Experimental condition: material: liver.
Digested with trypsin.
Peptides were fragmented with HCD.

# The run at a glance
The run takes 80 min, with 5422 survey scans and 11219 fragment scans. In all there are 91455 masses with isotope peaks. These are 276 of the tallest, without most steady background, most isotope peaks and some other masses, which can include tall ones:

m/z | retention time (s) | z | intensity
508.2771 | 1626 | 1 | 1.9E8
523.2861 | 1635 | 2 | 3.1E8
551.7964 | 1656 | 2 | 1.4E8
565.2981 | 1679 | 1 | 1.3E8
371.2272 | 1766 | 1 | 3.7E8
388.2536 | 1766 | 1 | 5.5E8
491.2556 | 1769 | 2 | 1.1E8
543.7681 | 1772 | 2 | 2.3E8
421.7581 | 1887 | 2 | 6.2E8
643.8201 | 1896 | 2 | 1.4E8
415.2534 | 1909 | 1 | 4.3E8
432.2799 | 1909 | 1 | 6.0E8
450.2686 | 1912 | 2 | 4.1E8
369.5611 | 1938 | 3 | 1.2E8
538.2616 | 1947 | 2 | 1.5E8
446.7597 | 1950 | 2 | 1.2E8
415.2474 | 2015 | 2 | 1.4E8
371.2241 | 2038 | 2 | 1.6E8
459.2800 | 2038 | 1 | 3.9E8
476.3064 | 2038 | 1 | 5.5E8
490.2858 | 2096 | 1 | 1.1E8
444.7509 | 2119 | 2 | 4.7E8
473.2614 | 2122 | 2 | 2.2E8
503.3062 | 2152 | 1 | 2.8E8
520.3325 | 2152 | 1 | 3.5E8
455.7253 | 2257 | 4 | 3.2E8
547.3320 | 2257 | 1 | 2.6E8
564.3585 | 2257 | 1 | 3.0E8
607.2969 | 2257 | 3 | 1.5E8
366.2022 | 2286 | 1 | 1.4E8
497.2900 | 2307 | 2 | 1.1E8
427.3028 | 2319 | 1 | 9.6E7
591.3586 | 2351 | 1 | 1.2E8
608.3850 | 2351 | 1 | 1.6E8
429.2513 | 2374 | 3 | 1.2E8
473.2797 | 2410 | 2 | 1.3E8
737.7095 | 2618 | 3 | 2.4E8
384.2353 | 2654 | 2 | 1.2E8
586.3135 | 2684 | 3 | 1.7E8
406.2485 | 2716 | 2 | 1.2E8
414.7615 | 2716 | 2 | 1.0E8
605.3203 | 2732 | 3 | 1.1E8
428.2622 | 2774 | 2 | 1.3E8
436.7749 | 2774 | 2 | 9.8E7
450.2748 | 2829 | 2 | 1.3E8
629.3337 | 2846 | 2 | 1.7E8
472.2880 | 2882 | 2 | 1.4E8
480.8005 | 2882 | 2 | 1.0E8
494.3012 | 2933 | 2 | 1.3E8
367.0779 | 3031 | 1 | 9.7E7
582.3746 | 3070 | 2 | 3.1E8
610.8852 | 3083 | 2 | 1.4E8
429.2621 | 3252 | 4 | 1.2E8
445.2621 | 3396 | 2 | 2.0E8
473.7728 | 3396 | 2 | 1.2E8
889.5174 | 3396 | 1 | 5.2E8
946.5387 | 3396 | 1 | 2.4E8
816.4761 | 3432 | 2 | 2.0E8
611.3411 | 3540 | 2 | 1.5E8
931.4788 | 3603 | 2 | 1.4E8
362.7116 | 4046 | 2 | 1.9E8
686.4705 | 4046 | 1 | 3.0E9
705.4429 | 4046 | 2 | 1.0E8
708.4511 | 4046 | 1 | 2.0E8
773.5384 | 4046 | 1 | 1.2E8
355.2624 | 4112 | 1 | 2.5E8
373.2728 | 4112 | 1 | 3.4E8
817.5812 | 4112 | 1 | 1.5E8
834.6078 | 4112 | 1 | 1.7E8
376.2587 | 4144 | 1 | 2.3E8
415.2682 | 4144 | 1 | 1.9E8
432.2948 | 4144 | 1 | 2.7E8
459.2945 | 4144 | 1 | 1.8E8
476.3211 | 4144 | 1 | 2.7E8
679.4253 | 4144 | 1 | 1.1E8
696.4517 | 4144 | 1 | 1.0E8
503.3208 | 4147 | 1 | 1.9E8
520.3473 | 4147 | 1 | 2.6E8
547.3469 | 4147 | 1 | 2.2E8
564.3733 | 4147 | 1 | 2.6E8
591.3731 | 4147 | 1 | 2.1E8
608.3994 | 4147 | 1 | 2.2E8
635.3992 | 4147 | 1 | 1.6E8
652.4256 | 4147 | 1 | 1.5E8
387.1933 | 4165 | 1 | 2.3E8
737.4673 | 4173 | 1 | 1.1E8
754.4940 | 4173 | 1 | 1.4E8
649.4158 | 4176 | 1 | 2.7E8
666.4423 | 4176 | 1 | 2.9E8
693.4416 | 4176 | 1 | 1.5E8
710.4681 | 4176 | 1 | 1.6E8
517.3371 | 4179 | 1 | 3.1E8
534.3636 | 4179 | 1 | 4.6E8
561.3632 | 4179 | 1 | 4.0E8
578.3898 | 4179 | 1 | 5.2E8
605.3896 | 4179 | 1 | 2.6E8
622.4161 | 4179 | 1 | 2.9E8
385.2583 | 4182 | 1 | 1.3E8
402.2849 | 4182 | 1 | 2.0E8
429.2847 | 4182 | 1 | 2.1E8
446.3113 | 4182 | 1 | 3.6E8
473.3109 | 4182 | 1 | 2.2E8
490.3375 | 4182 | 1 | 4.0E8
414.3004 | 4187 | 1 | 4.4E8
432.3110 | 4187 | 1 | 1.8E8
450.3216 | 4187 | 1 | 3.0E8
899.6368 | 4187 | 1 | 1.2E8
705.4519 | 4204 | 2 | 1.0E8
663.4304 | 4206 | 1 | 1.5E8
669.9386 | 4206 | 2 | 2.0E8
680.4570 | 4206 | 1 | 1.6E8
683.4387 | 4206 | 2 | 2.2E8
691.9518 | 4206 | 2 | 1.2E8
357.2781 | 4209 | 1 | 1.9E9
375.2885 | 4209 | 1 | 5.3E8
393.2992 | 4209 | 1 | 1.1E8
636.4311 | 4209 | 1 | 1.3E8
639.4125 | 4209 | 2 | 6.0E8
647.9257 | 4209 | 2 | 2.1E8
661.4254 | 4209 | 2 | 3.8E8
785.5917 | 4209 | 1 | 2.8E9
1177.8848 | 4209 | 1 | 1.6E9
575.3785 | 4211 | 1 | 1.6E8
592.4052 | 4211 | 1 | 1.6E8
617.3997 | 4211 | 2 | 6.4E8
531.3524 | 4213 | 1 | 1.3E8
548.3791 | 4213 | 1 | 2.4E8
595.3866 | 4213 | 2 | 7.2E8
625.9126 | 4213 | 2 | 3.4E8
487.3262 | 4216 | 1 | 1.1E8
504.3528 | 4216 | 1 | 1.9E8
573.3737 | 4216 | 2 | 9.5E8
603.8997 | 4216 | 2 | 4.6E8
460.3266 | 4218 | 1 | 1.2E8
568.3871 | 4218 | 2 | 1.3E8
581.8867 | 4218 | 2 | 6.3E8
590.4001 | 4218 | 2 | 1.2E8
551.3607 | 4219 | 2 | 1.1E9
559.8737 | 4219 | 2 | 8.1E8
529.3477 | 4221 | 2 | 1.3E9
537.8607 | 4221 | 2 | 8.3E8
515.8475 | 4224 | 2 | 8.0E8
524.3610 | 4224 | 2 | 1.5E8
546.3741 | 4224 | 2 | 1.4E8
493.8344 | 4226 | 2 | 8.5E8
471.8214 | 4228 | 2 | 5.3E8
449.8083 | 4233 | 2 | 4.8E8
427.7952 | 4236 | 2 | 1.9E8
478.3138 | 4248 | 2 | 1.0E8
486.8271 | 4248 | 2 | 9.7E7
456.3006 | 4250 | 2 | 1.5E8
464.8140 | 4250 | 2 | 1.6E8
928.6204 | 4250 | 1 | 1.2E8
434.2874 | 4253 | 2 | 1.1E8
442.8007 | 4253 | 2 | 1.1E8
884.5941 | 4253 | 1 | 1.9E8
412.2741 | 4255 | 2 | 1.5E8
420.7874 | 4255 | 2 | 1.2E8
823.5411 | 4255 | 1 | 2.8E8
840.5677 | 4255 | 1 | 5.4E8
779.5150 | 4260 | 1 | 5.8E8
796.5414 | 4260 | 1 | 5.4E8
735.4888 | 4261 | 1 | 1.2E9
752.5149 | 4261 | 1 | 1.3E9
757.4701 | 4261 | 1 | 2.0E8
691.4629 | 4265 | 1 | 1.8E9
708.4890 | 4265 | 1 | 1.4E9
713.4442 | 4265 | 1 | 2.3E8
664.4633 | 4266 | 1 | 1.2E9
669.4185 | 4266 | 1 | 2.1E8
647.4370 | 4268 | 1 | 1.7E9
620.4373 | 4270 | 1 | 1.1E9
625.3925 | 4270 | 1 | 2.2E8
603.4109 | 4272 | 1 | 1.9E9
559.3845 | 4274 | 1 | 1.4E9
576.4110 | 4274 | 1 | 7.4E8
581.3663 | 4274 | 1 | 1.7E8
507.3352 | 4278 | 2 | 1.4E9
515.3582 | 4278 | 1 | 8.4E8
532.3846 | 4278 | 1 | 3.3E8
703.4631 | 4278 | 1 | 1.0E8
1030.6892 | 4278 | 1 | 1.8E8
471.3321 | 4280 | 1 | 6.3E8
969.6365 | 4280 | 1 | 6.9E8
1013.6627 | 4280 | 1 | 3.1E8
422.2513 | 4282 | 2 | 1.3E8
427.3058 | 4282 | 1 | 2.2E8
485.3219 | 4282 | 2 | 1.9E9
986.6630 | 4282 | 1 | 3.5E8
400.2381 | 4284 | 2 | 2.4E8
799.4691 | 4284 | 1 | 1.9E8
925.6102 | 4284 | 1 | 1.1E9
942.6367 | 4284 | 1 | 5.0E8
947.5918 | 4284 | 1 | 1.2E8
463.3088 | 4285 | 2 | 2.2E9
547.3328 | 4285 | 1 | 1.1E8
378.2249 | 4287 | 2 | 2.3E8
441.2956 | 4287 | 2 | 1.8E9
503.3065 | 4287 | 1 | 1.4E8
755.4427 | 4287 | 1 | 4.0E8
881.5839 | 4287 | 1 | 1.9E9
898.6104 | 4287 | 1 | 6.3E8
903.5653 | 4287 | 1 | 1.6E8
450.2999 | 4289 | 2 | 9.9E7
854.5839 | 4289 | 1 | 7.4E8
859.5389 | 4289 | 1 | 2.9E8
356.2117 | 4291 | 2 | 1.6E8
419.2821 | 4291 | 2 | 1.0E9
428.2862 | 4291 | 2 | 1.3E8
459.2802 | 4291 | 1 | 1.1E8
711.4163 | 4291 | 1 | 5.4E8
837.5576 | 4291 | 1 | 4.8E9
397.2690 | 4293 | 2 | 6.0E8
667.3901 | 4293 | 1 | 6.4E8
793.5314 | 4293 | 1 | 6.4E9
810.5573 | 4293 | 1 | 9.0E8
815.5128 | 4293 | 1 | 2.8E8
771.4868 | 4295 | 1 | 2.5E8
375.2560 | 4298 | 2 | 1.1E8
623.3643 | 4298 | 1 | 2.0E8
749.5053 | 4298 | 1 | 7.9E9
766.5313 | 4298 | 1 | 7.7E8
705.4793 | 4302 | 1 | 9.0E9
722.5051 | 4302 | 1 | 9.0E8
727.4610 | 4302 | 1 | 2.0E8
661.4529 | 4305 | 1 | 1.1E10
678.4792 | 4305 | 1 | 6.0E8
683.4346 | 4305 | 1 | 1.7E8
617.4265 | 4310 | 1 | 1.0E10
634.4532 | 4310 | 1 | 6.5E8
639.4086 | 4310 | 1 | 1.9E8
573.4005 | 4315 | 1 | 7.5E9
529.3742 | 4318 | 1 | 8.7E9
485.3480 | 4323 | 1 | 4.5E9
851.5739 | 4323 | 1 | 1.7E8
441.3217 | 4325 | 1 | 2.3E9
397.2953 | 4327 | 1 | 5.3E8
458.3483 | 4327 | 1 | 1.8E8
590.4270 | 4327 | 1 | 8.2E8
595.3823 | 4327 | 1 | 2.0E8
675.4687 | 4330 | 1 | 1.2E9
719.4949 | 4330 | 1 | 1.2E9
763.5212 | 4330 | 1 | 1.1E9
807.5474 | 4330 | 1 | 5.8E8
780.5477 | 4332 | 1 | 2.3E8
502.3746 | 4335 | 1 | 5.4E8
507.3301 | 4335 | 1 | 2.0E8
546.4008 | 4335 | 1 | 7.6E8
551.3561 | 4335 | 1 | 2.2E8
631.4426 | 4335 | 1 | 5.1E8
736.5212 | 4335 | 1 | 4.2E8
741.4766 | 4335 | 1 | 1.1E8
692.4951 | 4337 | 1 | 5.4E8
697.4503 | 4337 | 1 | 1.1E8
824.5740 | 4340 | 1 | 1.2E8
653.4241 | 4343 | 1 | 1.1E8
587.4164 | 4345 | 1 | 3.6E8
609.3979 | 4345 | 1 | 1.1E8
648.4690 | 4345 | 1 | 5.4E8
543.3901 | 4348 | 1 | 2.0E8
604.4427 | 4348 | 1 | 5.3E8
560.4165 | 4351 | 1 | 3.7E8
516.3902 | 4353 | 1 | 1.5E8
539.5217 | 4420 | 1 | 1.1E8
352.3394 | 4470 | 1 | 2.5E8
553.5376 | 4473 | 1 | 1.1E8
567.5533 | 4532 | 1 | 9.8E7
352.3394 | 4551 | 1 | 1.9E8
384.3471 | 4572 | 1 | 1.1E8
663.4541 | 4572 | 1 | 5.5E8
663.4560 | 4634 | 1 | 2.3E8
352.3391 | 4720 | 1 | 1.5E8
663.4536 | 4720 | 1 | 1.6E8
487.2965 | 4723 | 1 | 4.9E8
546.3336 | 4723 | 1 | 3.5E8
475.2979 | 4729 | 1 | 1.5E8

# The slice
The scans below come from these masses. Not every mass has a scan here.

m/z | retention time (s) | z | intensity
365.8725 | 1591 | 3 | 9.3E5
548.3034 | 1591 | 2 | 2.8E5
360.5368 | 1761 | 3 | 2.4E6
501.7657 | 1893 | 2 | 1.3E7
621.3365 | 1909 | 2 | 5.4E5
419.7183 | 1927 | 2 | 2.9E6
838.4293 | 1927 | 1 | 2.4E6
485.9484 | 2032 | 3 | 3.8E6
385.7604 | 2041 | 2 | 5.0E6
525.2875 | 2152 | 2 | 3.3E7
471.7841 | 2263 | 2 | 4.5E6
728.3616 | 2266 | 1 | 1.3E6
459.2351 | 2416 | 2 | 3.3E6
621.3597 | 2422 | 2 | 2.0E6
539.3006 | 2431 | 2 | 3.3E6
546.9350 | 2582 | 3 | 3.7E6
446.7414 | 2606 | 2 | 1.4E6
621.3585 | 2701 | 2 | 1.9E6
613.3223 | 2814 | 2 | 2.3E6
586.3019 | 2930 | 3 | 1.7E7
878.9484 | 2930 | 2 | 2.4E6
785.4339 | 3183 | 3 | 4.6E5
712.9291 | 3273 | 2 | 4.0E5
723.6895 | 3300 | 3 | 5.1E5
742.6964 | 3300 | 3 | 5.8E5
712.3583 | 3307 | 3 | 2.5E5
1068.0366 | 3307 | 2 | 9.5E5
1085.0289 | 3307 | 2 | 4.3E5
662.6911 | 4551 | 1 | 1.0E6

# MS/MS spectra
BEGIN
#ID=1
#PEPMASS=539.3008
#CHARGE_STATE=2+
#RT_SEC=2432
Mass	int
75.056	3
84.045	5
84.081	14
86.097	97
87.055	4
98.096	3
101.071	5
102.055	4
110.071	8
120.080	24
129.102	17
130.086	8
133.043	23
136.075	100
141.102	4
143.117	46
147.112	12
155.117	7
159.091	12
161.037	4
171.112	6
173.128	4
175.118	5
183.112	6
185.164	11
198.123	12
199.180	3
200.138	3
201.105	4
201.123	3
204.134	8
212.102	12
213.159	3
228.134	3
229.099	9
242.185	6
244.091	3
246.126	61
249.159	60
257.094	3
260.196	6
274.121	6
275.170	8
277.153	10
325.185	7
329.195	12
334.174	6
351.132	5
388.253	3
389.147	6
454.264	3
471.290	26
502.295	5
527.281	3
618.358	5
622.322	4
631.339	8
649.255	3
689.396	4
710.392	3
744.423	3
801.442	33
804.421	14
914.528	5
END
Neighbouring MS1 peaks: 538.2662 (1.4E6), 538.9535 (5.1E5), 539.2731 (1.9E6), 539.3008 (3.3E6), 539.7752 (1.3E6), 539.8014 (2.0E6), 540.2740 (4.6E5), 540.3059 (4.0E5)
Ions assigned:
147.112	y1
204.134	y2
275.170	y3
388.253	y4
502.295	y5
631.339	y6
744.423	y7
801.442	y8
914.528	y9
277.153	b2
334.174	b3
129.102	y1-H2O
130.086	y1-NH3
249.159	a2
143.117	int LG-CO
171.112	int LG
200.138	int NL-CO
228.134	int NL
244.091	int EN
84.045	immonium E-H2O
84.081	immonium K-NH3
86.097	immonium L/I
87.055	immonium N
102.055	immonium E
136.075	immonium Y
Proposed sequence: YLGIENLAGK - strong / YLGLQDLAGK - very weak

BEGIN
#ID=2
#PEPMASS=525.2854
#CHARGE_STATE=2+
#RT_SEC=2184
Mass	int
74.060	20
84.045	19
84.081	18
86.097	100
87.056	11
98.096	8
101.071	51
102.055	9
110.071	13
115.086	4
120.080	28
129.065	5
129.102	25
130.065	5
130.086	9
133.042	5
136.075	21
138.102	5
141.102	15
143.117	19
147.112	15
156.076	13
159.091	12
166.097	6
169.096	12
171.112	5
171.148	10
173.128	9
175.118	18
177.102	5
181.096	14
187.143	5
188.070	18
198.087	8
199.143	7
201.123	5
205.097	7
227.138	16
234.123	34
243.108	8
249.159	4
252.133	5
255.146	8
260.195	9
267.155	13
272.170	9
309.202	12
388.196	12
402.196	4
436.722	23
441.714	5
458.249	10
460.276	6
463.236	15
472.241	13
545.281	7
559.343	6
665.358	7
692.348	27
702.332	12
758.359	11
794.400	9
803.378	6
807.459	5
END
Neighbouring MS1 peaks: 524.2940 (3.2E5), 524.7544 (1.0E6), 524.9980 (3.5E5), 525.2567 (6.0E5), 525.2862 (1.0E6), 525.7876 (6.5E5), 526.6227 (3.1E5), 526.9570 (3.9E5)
Ions assigned:
147.112	y1
260.195	y2
460.276	y4
559.343	y5
807.459	y7
129.065	b1
243.108	b2
129.102	y1-H2O
130.086	y1-NH3
101.071	a1
74.060	immonium T
84.045	immonium E-H2O
84.081	immonium K-NH3
86.097	immonium L/I
87.056	immonium N
102.055	immonium E
120.080	immonium F
Proposed sequence: (cam)-ANTFVAELK - moderate

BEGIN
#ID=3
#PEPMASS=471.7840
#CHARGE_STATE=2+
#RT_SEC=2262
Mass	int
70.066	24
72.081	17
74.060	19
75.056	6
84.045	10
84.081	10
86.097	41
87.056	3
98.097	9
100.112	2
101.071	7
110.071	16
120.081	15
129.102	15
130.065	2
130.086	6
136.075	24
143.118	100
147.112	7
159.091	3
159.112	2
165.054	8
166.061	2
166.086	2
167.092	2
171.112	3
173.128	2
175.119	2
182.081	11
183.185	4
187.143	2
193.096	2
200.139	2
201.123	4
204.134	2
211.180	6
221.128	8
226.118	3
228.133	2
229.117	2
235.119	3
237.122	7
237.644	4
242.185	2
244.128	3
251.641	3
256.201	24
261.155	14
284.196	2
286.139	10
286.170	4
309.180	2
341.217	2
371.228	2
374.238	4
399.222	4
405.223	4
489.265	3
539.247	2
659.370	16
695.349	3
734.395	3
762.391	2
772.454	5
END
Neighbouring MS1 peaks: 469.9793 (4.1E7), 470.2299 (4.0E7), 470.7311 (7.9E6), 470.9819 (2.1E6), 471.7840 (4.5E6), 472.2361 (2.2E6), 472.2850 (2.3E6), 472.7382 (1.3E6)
Ions assigned:
147.112	y1
261.155	y2
374.238	y3
489.265	y4
659.370	y6
772.454	y7
171.112	b1
284.196	b2
341.217	b3
129.102	y1-H2O
130.086	y1-NH3
244.128	y2-NH3
143.118	a1
256.201	a2
200.139	int IN-CO
201.123	int ID-CO
228.133	int IN
229.117	int ID
286.139	int GID
399.222	int IGID
84.081	immonium K-NH3
86.097	immonium L/I
87.056	immonium N
Proposed sequence: (cam)-IIGIDINK - strong

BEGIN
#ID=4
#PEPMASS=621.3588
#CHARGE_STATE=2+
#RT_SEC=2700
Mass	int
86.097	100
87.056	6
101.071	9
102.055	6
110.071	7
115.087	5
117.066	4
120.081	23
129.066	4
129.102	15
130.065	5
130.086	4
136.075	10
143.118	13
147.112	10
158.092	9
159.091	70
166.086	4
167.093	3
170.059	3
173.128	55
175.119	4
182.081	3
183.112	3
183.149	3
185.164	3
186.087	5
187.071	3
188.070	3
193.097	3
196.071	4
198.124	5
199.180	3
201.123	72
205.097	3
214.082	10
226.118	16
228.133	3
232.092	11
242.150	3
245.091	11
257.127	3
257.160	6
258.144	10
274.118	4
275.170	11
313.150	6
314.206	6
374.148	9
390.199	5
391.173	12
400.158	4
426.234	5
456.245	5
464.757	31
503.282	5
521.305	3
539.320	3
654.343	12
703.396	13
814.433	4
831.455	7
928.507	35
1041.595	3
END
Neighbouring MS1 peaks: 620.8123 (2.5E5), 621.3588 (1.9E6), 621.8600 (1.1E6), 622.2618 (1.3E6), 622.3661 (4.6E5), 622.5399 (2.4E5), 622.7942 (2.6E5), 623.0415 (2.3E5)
Ions assigned:
147.112	y1
275.170	y2
390.199	y3
503.282	y4
703.396	y6
831.455	y7
928.507	y8
464.757	y8^2+
1041.595	y9
521.305	y9^2+
201.123	b2
314.206	b3
539.320	b5
129.102	y1-H2O
130.086	y1-NH3
257.160	y2-H2O
258.144	y2-NH3
814.433	y7-NH3
456.245	y8-NH3^2+
183.112	b2-H2O
173.128	a2
198.124	int PQ-CO
226.118	int PQ
313.150	int PQS
426.234	int LPQS
654.343	int PQSLLD
86.097	immonium L/I
101.071	immonium Q
Proposed sequence: SLLPQSLLDQK - very strong

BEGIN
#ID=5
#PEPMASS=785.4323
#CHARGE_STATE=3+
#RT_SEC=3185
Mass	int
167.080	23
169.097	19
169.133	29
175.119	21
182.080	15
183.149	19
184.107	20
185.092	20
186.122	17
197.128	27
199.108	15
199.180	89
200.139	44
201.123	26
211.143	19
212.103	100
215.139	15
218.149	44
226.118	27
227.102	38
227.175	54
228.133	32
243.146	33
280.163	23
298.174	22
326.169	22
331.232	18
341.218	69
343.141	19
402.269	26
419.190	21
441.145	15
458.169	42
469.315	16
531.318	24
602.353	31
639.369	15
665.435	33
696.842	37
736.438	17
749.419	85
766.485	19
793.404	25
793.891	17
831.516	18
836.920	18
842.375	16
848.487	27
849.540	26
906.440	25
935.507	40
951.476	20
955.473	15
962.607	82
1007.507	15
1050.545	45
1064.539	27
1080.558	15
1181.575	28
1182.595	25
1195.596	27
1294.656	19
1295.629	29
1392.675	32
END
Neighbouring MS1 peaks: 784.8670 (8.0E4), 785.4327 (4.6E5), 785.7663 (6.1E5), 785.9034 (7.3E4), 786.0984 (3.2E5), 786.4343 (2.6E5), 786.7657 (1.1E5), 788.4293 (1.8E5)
Ions assigned:
218.149	y2
331.232	y3
402.269	y4
531.318	y5
602.353	y6
749.419	y7
848.487	y8
935.507	y9
1050.545	y10
1181.575	y11
1295.629	y12
1392.675	y13
696.842	y13^2+
1064.539	y20^2+
227.175	b2
341.218	b3
469.315	b4
665.435	b6
962.607	b9
200.139	y2-H2O
201.123	y2-NH3
836.920	y16-NH3^2+
831.516	b8-H2O
199.180	a2
167.080	int PS-H2O
169.133	int PV-CO
183.149	int LP-CO
184.107	int PN-CO
185.092	int PS
197.128	int PV
211.143	int LP
212.103	int PN
228.133	int LN
243.146	int NK
280.163	int PSL-H2O
298.174	int PSL
343.141	int PNM
419.190	int FAEA
458.169	int PNMD
Proposed sequence: ILNKPVPSLPNMDSVFAEAIAK - very strong

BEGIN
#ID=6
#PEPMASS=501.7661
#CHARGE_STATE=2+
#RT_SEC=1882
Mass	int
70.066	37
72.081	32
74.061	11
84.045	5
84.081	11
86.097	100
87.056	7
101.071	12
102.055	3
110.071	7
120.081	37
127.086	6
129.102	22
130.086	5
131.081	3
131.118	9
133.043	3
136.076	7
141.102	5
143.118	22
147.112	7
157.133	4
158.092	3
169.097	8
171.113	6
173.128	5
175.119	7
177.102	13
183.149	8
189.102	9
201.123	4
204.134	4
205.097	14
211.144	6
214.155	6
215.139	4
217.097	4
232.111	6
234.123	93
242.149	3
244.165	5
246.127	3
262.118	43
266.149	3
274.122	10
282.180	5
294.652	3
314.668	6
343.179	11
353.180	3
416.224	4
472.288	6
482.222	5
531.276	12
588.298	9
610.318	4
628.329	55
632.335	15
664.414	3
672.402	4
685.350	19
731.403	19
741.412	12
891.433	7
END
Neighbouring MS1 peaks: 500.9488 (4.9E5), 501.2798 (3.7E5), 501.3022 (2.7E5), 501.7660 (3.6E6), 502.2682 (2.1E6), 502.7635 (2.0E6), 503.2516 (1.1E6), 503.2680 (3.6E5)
Ions assigned:
147.112	y1
531.276	y5
628.329	y6
314.668	y6^2+
741.412	y7
262.118	b2
129.102	y1-H2O
130.086	y1-NH3
610.318	y6-H2O
87.056	a1
234.123	a2
141.102	int PA-CO
169.097	int PA
183.149	int LP-CO
211.144	int LP
266.149	int PPA
353.180	int PPAS
482.222	int PPASE
70.066	immonium P
84.045	immonium E-H2O
84.081	immonium K-NH3
86.097	immonium L/I
102.055	immonium E
120.081	immonium F
Proposed sequence: (cam)-GFLPPASEK - moderate

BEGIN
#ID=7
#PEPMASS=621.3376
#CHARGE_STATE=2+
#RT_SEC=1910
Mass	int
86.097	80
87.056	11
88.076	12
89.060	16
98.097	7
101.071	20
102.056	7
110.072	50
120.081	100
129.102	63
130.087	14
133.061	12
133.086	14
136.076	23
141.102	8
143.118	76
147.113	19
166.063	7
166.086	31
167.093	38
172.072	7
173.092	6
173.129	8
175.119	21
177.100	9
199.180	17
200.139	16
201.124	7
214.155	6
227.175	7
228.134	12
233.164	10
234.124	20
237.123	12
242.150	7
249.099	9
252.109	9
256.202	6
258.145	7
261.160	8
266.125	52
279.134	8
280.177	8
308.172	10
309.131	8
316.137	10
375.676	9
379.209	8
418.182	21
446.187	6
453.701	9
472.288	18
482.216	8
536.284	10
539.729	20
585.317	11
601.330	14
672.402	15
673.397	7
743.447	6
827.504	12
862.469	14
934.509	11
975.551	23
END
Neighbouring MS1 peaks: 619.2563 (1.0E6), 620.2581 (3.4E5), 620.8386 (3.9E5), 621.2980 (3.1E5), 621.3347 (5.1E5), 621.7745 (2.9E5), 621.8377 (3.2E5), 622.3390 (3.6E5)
Ions assigned:
147.113	y1
673.397	y6
934.509	y8
536.284	y9^2+
308.172	b2
129.102	y1-H2O
130.087	y1-NH3
258.145	y2-H2O
143.118	a1
280.177	a2
86.097	immonium L/I
87.056	immonium N
101.071	immonium Q
102.056	immonium E
110.072	immonium H
120.081	immonium F
Proposed sequence: (cam)-IHNFGVIQEK - very weak

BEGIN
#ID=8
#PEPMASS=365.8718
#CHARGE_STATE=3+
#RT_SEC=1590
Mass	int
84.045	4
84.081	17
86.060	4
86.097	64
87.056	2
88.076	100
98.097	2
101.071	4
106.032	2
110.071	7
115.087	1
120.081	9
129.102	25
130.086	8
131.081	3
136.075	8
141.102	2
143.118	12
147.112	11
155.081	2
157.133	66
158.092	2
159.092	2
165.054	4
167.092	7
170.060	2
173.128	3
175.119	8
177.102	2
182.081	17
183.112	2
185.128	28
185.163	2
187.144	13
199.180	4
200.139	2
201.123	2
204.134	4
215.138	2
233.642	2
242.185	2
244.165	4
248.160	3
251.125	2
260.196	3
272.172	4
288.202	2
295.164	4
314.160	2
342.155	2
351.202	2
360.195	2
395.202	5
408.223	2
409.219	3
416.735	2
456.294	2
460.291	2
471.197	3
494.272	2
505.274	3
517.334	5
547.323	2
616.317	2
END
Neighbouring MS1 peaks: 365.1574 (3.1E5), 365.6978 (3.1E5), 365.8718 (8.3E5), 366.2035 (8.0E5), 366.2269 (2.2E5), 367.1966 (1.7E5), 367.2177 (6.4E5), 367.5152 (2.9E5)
Ions assigned:
147.112	y1
204.134	y2
351.202	y3
408.223	y4
505.274	y5
201.123	b2
395.202	b4
494.272	b5
129.102	y1-H2O
130.086	y1-NH3
183.112	b2-H2O
173.128	a2
360.195	parent-NH3^3+
84.081	immonium K-NH3
110.071	immonium H
120.081	immonium F
Proposed sequence: VTHGVPPGFGK - strong

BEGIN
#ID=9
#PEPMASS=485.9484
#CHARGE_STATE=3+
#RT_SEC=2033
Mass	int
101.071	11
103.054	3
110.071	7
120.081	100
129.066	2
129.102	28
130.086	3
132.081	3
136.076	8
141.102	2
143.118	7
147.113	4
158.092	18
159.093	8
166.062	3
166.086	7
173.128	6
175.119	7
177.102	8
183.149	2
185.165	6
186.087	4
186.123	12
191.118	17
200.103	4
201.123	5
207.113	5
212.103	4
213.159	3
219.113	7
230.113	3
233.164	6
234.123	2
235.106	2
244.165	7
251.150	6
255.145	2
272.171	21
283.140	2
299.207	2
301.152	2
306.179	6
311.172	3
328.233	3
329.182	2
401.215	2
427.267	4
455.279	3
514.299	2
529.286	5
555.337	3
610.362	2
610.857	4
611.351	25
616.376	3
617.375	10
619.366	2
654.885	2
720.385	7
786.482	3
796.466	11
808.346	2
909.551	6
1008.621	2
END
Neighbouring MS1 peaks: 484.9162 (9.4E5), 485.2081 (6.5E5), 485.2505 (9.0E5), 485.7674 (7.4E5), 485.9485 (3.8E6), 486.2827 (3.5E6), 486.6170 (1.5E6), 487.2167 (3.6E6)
Ions assigned:
175.119	y1
272.171	y2
401.215	y3
514.299	y4
611.351	y5
306.179	y5^2+
796.466	y7
909.551	y8
455.279	y8^2+
1008.621	y9
555.337	y10^2+
619.366	y11^2+
654.885	y12^2+
219.113	b2
158.092	y1-NH3
255.145	y2-NH3
610.362	y11-H2O^2+
610.857	y11-NH3^2+
191.118	a2
173.128	int TV-CO
185.165	int VI-CO
186.123	int GK
200.103	int AQ
201.123	int TV
212.103	int QT-H2O
213.159	int VI
230.113	int QT
283.140	int AQT-H2O
299.207	int IGK
301.152	int AQT
311.172	int QTV-H2O
329.182	int QTV
101.071	immonium Q
120.081	immonium F
Proposed sequence: FAQTVIGKPIEPR - very strong

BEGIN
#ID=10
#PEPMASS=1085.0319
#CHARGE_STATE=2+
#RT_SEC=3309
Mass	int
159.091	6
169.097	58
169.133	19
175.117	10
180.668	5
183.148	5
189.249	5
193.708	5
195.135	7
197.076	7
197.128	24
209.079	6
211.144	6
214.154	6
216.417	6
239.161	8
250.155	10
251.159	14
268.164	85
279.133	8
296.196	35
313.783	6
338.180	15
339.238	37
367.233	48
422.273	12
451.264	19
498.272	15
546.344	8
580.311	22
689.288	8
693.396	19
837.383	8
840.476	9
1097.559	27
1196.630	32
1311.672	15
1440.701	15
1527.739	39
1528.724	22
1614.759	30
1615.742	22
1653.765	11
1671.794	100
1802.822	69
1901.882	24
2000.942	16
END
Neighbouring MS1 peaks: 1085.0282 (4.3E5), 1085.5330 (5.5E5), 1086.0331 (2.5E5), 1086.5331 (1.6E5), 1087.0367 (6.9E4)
Ions assigned:
175.117	y1
338.180	y2
451.264	y3
580.311	y4
693.396	y5
840.476	y6
1097.559	y8
1196.630	y9
1311.672	y10
1440.701	y11
1527.739	y12
1614.759	y13
1671.794	y14
1802.822	y15
1901.882	y16
2000.942	y17
169.097	b2
268.164	b3
367.233	b4
498.272	b5
1653.765	y14-H2O
250.155	b3-H2O
339.238	a4
169.133	int PV-CO
197.128	int PV
296.196	int PVV
Proposed sequence: APVVMGSSEDVQEFLEIYR - very strong

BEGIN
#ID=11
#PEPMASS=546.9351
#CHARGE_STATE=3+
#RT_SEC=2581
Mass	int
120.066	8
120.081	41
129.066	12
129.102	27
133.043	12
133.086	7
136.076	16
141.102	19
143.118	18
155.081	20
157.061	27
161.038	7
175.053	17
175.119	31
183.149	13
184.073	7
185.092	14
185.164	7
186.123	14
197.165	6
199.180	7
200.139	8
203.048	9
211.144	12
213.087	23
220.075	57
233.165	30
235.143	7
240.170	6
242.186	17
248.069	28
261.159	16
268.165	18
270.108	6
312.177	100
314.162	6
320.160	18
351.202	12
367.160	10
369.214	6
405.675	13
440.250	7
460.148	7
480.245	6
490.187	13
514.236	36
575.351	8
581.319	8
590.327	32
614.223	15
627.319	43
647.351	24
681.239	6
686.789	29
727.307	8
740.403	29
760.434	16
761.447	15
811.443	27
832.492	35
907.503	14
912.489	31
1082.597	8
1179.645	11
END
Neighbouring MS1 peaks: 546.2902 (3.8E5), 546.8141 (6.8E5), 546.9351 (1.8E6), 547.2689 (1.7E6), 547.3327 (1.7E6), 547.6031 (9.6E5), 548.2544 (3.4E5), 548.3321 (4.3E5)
Ions assigned:
175.119	y1
312.177	y2
514.236	y4
627.319	y5
314.162	y5^2+
740.403	y6
811.443	y7
912.489	y8
1082.597	y10
1179.645	y11
590.327	y11^2+
248.069	b2
460.148	b4
614.223	b6
727.307	b7
581.319	y11-H2O^2+
133.043	a1
220.075	a2
155.081	int PG
185.092	int SP
213.087	int PD
268.165	int PGL
270.108	int DPG
367.160	int PDPG
369.214	int PGLT
440.250	int PGLTA
480.245	int PDPGL
Proposed sequence: C(cam)SPDPGLTALLSDHR - very strong

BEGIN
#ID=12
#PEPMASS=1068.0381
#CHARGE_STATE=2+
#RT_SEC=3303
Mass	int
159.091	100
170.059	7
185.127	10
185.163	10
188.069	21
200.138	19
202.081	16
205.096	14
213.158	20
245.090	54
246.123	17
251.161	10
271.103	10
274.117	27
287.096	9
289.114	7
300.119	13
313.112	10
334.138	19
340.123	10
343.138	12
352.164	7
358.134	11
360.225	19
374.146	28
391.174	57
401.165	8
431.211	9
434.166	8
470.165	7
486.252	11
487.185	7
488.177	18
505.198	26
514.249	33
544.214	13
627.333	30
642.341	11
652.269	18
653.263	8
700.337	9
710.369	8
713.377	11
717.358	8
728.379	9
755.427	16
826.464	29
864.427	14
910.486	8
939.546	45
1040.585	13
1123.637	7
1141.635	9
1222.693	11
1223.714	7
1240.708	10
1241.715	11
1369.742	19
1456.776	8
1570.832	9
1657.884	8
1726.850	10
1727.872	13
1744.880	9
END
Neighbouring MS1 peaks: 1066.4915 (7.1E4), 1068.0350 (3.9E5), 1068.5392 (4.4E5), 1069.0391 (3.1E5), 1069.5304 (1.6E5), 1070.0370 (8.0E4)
Ions assigned:
205.096	y1
391.174	y2
185.127	b2
713.377	b7
826.464	b8
939.546	b9
1040.585	b10
1141.635	b11
1240.708	b12
1369.742	b13
1456.776	b14
1570.832	b15
1744.880	b17
1123.637	b11-H2O
1222.693	b12-H2O
1726.850	b17-H2O
1727.872	b17-NH3
864.427	b17-NH3^2+
271.103	int SNS-H2O
289.114	int SNS
300.119	int PSD
401.165	int PSDT
431.211	int TTVE
514.249	int PSDTL
627.333	int PSDTLI
159.091	immonium W
1241.715	b12 isotope
Proposed sequence: IAKPSDTLITTVESNSSWW - very strong

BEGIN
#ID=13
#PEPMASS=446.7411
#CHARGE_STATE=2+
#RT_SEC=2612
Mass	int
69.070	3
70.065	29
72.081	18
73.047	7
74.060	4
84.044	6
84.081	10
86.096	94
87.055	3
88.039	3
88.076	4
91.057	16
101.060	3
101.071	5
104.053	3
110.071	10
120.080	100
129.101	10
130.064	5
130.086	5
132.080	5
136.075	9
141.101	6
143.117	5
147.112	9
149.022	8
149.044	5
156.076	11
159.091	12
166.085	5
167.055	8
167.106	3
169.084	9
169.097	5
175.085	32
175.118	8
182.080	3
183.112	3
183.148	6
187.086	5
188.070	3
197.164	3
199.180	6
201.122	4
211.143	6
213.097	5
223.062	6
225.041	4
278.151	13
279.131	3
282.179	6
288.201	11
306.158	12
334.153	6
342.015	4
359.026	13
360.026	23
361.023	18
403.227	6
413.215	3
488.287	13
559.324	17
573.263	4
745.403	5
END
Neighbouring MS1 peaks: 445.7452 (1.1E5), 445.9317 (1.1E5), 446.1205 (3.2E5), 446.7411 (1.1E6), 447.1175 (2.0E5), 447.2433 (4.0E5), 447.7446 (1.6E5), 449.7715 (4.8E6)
Ions assigned:
147.112	y1
278.151	y2
488.287	y4
559.324	y5
745.403	y6
334.153	b2
129.101	y1-H2O
130.086	y1-NH3
306.158	a2
141.101	int AP-CO
169.097	int AP
183.148	int PI-CO
211.143	int PI
282.179	int API
70.065	immonium P
84.081	immonium K-NH3
86.096	immonium L/I
104.053	immonium M
120.080	immonium F
159.091	immonium W
Proposed sequence: FWAPIMK - moderate

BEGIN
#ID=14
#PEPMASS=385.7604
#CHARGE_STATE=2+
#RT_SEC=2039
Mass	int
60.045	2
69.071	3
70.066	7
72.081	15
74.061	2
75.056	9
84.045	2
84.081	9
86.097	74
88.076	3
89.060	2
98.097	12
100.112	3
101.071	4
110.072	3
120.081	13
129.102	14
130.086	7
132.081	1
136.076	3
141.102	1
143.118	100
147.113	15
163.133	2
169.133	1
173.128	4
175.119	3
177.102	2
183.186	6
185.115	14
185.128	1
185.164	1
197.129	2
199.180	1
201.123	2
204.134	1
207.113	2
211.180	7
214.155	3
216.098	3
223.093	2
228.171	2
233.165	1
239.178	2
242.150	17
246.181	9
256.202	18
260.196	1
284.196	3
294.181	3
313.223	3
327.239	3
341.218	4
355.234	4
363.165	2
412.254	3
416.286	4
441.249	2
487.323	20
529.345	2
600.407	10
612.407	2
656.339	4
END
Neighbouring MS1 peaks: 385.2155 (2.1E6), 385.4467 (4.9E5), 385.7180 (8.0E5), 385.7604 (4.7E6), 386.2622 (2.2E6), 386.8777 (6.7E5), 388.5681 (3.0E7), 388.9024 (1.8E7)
Ions assigned:
147.113	y1
246.181	y2
416.286	y4
487.323	y5
600.407	y6
284.196	b2
355.234	b3
412.254	b4
129.102	y1-H2O
130.086	y1-NH3
228.171	y2-H2O
143.118	a1
256.202	a2
327.239	a3
185.128	int IA
242.150	int IAG
341.218	int AGLV
72.081	immonium V
84.081	immonium K-NH3
86.097	immonium L/I
Proposed sequence: (cam)-IIAGLVK - strong

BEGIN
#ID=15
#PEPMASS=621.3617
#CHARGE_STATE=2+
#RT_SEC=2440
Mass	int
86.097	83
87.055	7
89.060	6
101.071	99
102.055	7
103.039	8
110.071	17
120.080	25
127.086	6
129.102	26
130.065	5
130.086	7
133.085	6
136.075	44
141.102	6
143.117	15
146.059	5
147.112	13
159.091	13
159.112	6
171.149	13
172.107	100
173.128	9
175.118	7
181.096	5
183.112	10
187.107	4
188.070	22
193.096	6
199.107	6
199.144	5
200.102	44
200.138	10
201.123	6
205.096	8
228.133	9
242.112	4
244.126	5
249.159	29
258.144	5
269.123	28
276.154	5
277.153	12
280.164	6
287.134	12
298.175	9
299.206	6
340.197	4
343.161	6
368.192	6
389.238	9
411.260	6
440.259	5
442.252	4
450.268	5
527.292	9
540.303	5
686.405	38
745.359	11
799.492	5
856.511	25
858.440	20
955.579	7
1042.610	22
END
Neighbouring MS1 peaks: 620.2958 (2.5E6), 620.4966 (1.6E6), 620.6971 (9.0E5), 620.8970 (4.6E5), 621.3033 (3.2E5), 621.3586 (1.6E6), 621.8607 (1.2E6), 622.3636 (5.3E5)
Ions assigned: nothing assigned
Proposed sequence: not identified

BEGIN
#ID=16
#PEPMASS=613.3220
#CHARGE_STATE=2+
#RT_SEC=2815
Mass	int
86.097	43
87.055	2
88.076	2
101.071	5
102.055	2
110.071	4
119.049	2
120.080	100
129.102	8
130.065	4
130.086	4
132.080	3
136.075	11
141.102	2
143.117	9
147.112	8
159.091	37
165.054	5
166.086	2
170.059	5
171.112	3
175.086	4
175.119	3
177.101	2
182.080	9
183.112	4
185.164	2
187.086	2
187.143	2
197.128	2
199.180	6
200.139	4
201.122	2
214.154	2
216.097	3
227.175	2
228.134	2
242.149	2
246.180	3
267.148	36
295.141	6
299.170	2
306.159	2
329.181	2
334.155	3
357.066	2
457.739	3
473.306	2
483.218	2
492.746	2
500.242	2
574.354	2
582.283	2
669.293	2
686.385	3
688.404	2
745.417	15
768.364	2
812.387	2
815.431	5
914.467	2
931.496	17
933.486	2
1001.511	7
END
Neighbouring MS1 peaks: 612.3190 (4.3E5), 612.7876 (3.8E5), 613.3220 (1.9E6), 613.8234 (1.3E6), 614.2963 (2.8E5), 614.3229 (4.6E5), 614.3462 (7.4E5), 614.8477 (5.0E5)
Ions assigned:
147.112	y1
246.180	y2
473.306	y4
574.354	y5
745.417	y7
931.496	y8
295.141	b2
129.102	y1-H2O
130.086	y1-NH3
914.467	y8-NH3
457.739	y8-NH3^2+
267.148	a2
200.139	int NL-CO
216.097	int NT
228.134	int NL
306.159	int FW-CO
329.181	int TNL
334.155	int FW
86.097	immonium L/I
87.055	immonium N
120.080	immonium F
159.091	immonium W
Proposed sequence: FFWGNTNLVK - very strong

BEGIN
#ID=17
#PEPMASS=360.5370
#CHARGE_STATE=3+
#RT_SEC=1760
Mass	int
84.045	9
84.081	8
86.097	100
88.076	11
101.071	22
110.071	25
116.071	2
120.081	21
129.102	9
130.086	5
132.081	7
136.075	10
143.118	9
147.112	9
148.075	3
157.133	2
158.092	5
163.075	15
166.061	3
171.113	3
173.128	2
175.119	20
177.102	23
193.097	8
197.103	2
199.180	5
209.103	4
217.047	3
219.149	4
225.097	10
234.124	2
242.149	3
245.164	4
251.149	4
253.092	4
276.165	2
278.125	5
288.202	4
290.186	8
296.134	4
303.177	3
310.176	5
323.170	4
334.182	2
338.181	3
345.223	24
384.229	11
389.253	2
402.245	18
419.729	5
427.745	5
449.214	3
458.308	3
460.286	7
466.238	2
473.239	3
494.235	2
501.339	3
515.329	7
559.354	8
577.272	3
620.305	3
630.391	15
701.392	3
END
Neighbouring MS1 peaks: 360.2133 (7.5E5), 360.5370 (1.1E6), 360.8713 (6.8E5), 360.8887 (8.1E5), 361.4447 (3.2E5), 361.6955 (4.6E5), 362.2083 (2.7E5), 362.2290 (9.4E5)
Ions assigned:
175.119	y1
288.202	y2
345.223	y3
458.308	y4
701.392	y6
419.729	y7^2+
242.149	b2
494.235	b4
158.092	y1-NH3
101.071	a1
466.238	a4
143.118	int LG-CO
171.113	int LG
225.097	int HD-CO
251.149	int LH
253.092	int HD
84.045	immonium Q-NH3
86.097	immonium L/I
110.071	immonium H
Proposed sequence: (cam)-ALHDQLGLR - moderate

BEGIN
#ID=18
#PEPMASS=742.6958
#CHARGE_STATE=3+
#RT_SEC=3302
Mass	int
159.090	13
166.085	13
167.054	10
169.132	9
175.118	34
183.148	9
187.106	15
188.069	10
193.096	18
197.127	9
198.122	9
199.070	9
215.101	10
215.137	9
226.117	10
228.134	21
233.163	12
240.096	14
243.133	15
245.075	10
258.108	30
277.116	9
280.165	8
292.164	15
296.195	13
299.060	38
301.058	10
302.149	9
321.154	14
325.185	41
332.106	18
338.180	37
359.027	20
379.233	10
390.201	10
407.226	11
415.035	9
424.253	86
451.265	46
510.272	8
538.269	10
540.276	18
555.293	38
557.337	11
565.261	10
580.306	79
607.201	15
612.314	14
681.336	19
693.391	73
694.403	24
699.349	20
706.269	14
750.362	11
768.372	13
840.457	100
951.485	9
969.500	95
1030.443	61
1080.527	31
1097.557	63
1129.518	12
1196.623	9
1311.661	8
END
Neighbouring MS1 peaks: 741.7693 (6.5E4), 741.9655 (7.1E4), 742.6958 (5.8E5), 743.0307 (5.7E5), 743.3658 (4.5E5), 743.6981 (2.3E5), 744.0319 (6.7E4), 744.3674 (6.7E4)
Compared with scan 10, this peptide measures about 57.02 Da heavier. Recurring here: that scan's y2, y3, y4, y5, y6, y8, y9 and y10. Shifted by that mass: that scan's b2 to 226.117, b3 to 325.185, b4 to 424.253, b5 to 555.293.
Ions assigned:
175.118	y1
338.180	y2
451.265	y3
580.306	y4
693.391	y5
840.457	y6
969.500	y7
1097.557	y8
1196.623	y9
1311.661	y10
226.117	b2
325.185	b3
424.253	b4
555.293	b5
612.314	b6
699.349	b7
1030.443	b10
1129.518	b11
321.154	y2-NH3
951.485	y7-H2O
1080.527	y8-NH3
540.276	y8-H2O^2+
681.336	b7-H2O
768.372	b8-H2O
198.122	a2
169.132	int PV-CO
187.106	int DV-CO
197.127	int PV
215.101	int DV
215.137	int LE-CO
228.134	int VQ
240.096	int QE-H2O
243.133	int LE
245.075	int ED
258.108	int QE
277.116	int EF
296.195	int PVV
332.106	int SED
390.201	int EFL
Proposed sequence: (cam)-APVVMGSSEDVQEFLEIYR - moderate

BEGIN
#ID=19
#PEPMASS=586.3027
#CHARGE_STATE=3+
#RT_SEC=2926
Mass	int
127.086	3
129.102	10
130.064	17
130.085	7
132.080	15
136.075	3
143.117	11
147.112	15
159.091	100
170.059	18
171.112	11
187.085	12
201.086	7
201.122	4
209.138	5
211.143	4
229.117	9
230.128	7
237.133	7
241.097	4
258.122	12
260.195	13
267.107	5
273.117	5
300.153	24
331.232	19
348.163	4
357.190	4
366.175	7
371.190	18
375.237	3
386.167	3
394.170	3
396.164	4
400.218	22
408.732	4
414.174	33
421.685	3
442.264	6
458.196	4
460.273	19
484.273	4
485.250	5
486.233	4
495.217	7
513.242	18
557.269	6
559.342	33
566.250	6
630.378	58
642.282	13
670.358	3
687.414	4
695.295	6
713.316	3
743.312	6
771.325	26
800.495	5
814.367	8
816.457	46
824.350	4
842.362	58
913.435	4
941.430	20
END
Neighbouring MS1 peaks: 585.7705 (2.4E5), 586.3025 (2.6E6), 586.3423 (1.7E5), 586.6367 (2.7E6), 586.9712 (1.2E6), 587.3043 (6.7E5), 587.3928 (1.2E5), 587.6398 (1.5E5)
Ions assigned:
147.112	y1
260.195	y2
331.232	y3
460.273	y4
559.342	y5
630.378	y6
816.457	y7
408.732	y7^2+
414.174	b3
513.242	b4
642.282	b5
771.325	b6
386.167	b6^2+
842.362	b7
421.685	b7^2+
941.430	b8
129.102	y1-H2O
130.085	y1-NH3
442.264	y4-H2O
400.218	y7-NH3^2+
396.164	b3-H2O
824.350	b7-H2O
485.250	a4
814.367	a7
913.435	a8
143.117	int AV-CO
171.112	int AV
201.086	int EA
201.122	int VE-CO
209.138	int HV-CO
229.117	int VE
230.128	int WA-CO
237.133	int HV
258.122	int WA
267.107	int EH
300.153	int EAV
348.163	int EHV-H2O
357.190	int AVW
366.175	int EHV
371.190	int AVEA
486.233	int EAVW
495.217	int EHVE
159.091	immonium W
Proposed sequence: FEHVEEAVWAVEALK - very strong

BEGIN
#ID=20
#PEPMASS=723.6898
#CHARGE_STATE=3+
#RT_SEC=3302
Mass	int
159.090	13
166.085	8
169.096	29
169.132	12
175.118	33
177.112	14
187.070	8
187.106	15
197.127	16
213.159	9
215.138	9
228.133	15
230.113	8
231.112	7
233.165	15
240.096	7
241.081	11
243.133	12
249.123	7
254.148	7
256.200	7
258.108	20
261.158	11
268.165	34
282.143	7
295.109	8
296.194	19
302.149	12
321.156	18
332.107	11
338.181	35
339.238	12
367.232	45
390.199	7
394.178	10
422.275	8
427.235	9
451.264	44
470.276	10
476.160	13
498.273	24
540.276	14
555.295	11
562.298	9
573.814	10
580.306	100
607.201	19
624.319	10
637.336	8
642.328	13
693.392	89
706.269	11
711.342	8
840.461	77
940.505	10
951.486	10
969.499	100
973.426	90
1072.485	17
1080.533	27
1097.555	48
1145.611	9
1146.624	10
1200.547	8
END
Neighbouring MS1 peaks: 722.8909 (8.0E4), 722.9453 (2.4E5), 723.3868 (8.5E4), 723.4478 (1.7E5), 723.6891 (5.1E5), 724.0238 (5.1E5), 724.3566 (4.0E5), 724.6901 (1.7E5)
Same neutral mass as scan 10, at another charge and at about the same time. Recurring here: scan 10's b5, y1, y2, y3, y4, y5, y6 and y8.
Ions assigned:
175.118	y1
338.181	y2
451.264	y3
580.306	y4
693.392	y5
840.461	y6
969.499	y7
1097.555	y8
169.096	b2
268.165	b3
367.232	b4
498.273	b5
555.295	b6
642.328	b7
973.426	b10
1072.485	b11
1200.547	b12
321.156	y2-NH3
562.298	y4-H2O
282.143	y4-NH3^2+
951.486	y7-H2O
1080.533	y8-NH3
540.276	y8-H2O^2+
624.319	b7-H2O
711.342	b8-H2O
339.238	a4
470.276	a5
169.132	int PV-CO
197.127	int PV
215.138	int LE-CO
228.133	int VQ
230.113	int QE-CO
233.165	int FL-CO
240.096	int QE-H2O
243.133	int LE
258.108	int QE
261.158	int FL
296.194	int PVV
332.107	int SED
390.199	int EFL
427.235	int PVVM
Proposed sequence: APVVMGSSEDVQEFLEIYR - very strong

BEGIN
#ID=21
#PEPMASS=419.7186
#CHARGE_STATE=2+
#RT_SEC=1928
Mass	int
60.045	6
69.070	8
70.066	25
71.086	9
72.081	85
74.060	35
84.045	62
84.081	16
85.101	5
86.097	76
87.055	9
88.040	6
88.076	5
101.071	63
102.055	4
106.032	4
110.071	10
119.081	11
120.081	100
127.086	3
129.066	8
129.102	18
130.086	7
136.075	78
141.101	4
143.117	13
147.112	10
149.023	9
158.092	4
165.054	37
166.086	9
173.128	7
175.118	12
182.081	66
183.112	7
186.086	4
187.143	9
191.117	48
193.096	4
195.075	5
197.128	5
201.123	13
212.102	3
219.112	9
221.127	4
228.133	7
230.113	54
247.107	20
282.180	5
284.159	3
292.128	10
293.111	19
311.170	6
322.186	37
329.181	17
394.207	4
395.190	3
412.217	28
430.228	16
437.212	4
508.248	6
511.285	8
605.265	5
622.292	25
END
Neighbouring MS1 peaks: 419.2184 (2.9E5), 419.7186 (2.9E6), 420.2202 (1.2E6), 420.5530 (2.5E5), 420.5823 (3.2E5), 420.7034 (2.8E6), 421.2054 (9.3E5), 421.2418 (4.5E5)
Ions assigned:
182.081	y1
230.113	b2
329.181	b3
430.228	b4
292.128	y2-H2O
293.111	y2-NH3
212.102	b2-H2O
311.170	b3-H2O
412.217	b4-H2O
511.285	b5-H2O
74.060	a1
72.081	immonium V
84.045	immonium Q-NH3
101.071	immonium Q
136.075	immonium Y
Proposed sequence: TQVTVQY - strong

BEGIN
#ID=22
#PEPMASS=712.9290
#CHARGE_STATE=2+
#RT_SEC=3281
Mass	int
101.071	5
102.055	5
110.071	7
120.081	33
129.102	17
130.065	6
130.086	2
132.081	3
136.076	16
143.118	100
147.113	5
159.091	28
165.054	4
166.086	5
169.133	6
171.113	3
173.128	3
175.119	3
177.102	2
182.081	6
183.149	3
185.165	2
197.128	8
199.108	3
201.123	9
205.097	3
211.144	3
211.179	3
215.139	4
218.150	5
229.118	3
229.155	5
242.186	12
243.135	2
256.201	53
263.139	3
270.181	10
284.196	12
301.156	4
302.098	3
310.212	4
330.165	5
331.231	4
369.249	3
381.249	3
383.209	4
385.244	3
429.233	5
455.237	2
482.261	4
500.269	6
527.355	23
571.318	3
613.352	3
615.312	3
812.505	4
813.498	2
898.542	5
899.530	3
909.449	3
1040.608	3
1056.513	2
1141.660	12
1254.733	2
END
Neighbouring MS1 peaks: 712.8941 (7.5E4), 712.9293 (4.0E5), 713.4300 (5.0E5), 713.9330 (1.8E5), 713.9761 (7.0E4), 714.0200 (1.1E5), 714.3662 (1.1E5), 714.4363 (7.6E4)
Ions assigned:
147.113	y1
218.150	y2
331.231	y3
527.355	y5
812.505	y7
1040.608	y9
1141.660	y10
1254.733	y11
171.113	b1
284.196	b2
385.244	b3
500.269	b4
613.352	b5
129.102	y1-H2O
130.086	y1-NH3
201.123	y2-NH3
482.261	b4-H2O
143.118	a1
256.201	a2
169.133	int PV-CO
197.128	int PV
215.139	int LT
229.118	int DI
310.212	int PVI
330.165	int LTD
381.249	int PVIA
383.209	int VWP
429.233	int TDIV
159.091	immonium W
Proposed sequence: (cam)-ILTDIVWPVIAK - strong

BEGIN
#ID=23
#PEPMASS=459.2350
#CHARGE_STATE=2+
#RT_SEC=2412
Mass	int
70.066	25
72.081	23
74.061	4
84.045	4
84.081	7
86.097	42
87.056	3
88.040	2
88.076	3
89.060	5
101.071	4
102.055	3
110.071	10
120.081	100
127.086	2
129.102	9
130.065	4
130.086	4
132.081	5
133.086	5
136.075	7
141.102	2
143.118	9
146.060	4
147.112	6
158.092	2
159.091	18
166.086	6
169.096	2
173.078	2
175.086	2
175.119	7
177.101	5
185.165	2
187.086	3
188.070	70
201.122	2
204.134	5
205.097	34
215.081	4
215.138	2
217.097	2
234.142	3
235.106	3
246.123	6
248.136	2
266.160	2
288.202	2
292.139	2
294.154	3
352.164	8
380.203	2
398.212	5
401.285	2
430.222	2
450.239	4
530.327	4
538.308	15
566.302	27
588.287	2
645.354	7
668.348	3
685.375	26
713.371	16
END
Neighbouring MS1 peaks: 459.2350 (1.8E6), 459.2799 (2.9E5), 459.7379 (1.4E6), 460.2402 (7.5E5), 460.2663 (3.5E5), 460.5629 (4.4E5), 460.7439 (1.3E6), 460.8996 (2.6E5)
Ions assigned:
205.097	y1
352.164	y2
398.212	b4
248.136	b5^2+
566.302	b6
713.371	b7
187.086	y1-H2O
294.154	b3-NH3
380.203	b4-H2O
538.308	a6
685.375	a7
70.066	immonium P
120.081	immonium F
159.091	immonium W
Proposed sequence: RGPSPAFW - strong

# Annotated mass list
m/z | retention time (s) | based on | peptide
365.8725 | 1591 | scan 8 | VTHGVPPGFGK
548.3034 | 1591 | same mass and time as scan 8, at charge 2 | VTHGVPPGFGK
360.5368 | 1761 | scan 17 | (cam)-ALHDQLGLR (uncertain)
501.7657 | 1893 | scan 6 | (cam)-GFLPPASEK (uncertain)
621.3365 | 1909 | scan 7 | (cam)-IHNFGVIQEK (only a guess)
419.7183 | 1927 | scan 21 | TQVTVQY
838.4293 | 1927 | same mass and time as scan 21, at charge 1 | TQVTVQY
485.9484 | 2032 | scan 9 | FAQTVIGKPIEPR
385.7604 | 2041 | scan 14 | (cam)-IIAGLVK
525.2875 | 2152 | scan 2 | (cam)-ANTFVAELK (uncertain)
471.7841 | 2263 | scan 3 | (cam)-IIGIDINK
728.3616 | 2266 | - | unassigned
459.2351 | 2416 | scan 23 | RGPSPAFW
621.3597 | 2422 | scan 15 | unassigned
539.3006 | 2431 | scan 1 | YLGIENLAGK
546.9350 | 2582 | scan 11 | C(cam)SPDPGLTALLSDHR
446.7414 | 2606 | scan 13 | FWAPIMK (uncertain)
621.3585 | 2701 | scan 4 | SLLPQSLLDQK
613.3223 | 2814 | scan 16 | FFWGNTNLVK
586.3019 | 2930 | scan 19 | FEHVEEAVWAVEALK
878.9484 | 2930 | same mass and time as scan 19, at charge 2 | FEHVEEAVWAVEALK
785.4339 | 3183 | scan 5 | ILNKPVPSLPNMDSVFAEAIAK
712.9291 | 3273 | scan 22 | (cam)-ILTDIVWPVIAK
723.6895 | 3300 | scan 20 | APVVMGSSEDVQEFLEIYR
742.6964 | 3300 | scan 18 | (cam)-APVVMGSSEDVQEFLEIYR (uncertain)
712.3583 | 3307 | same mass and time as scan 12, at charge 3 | IAKPSDTLITTVESNSSWW
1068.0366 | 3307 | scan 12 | IAKPSDTLITTVESNSSWW
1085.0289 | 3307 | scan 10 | APVVMGSSEDVQEFLEIYR
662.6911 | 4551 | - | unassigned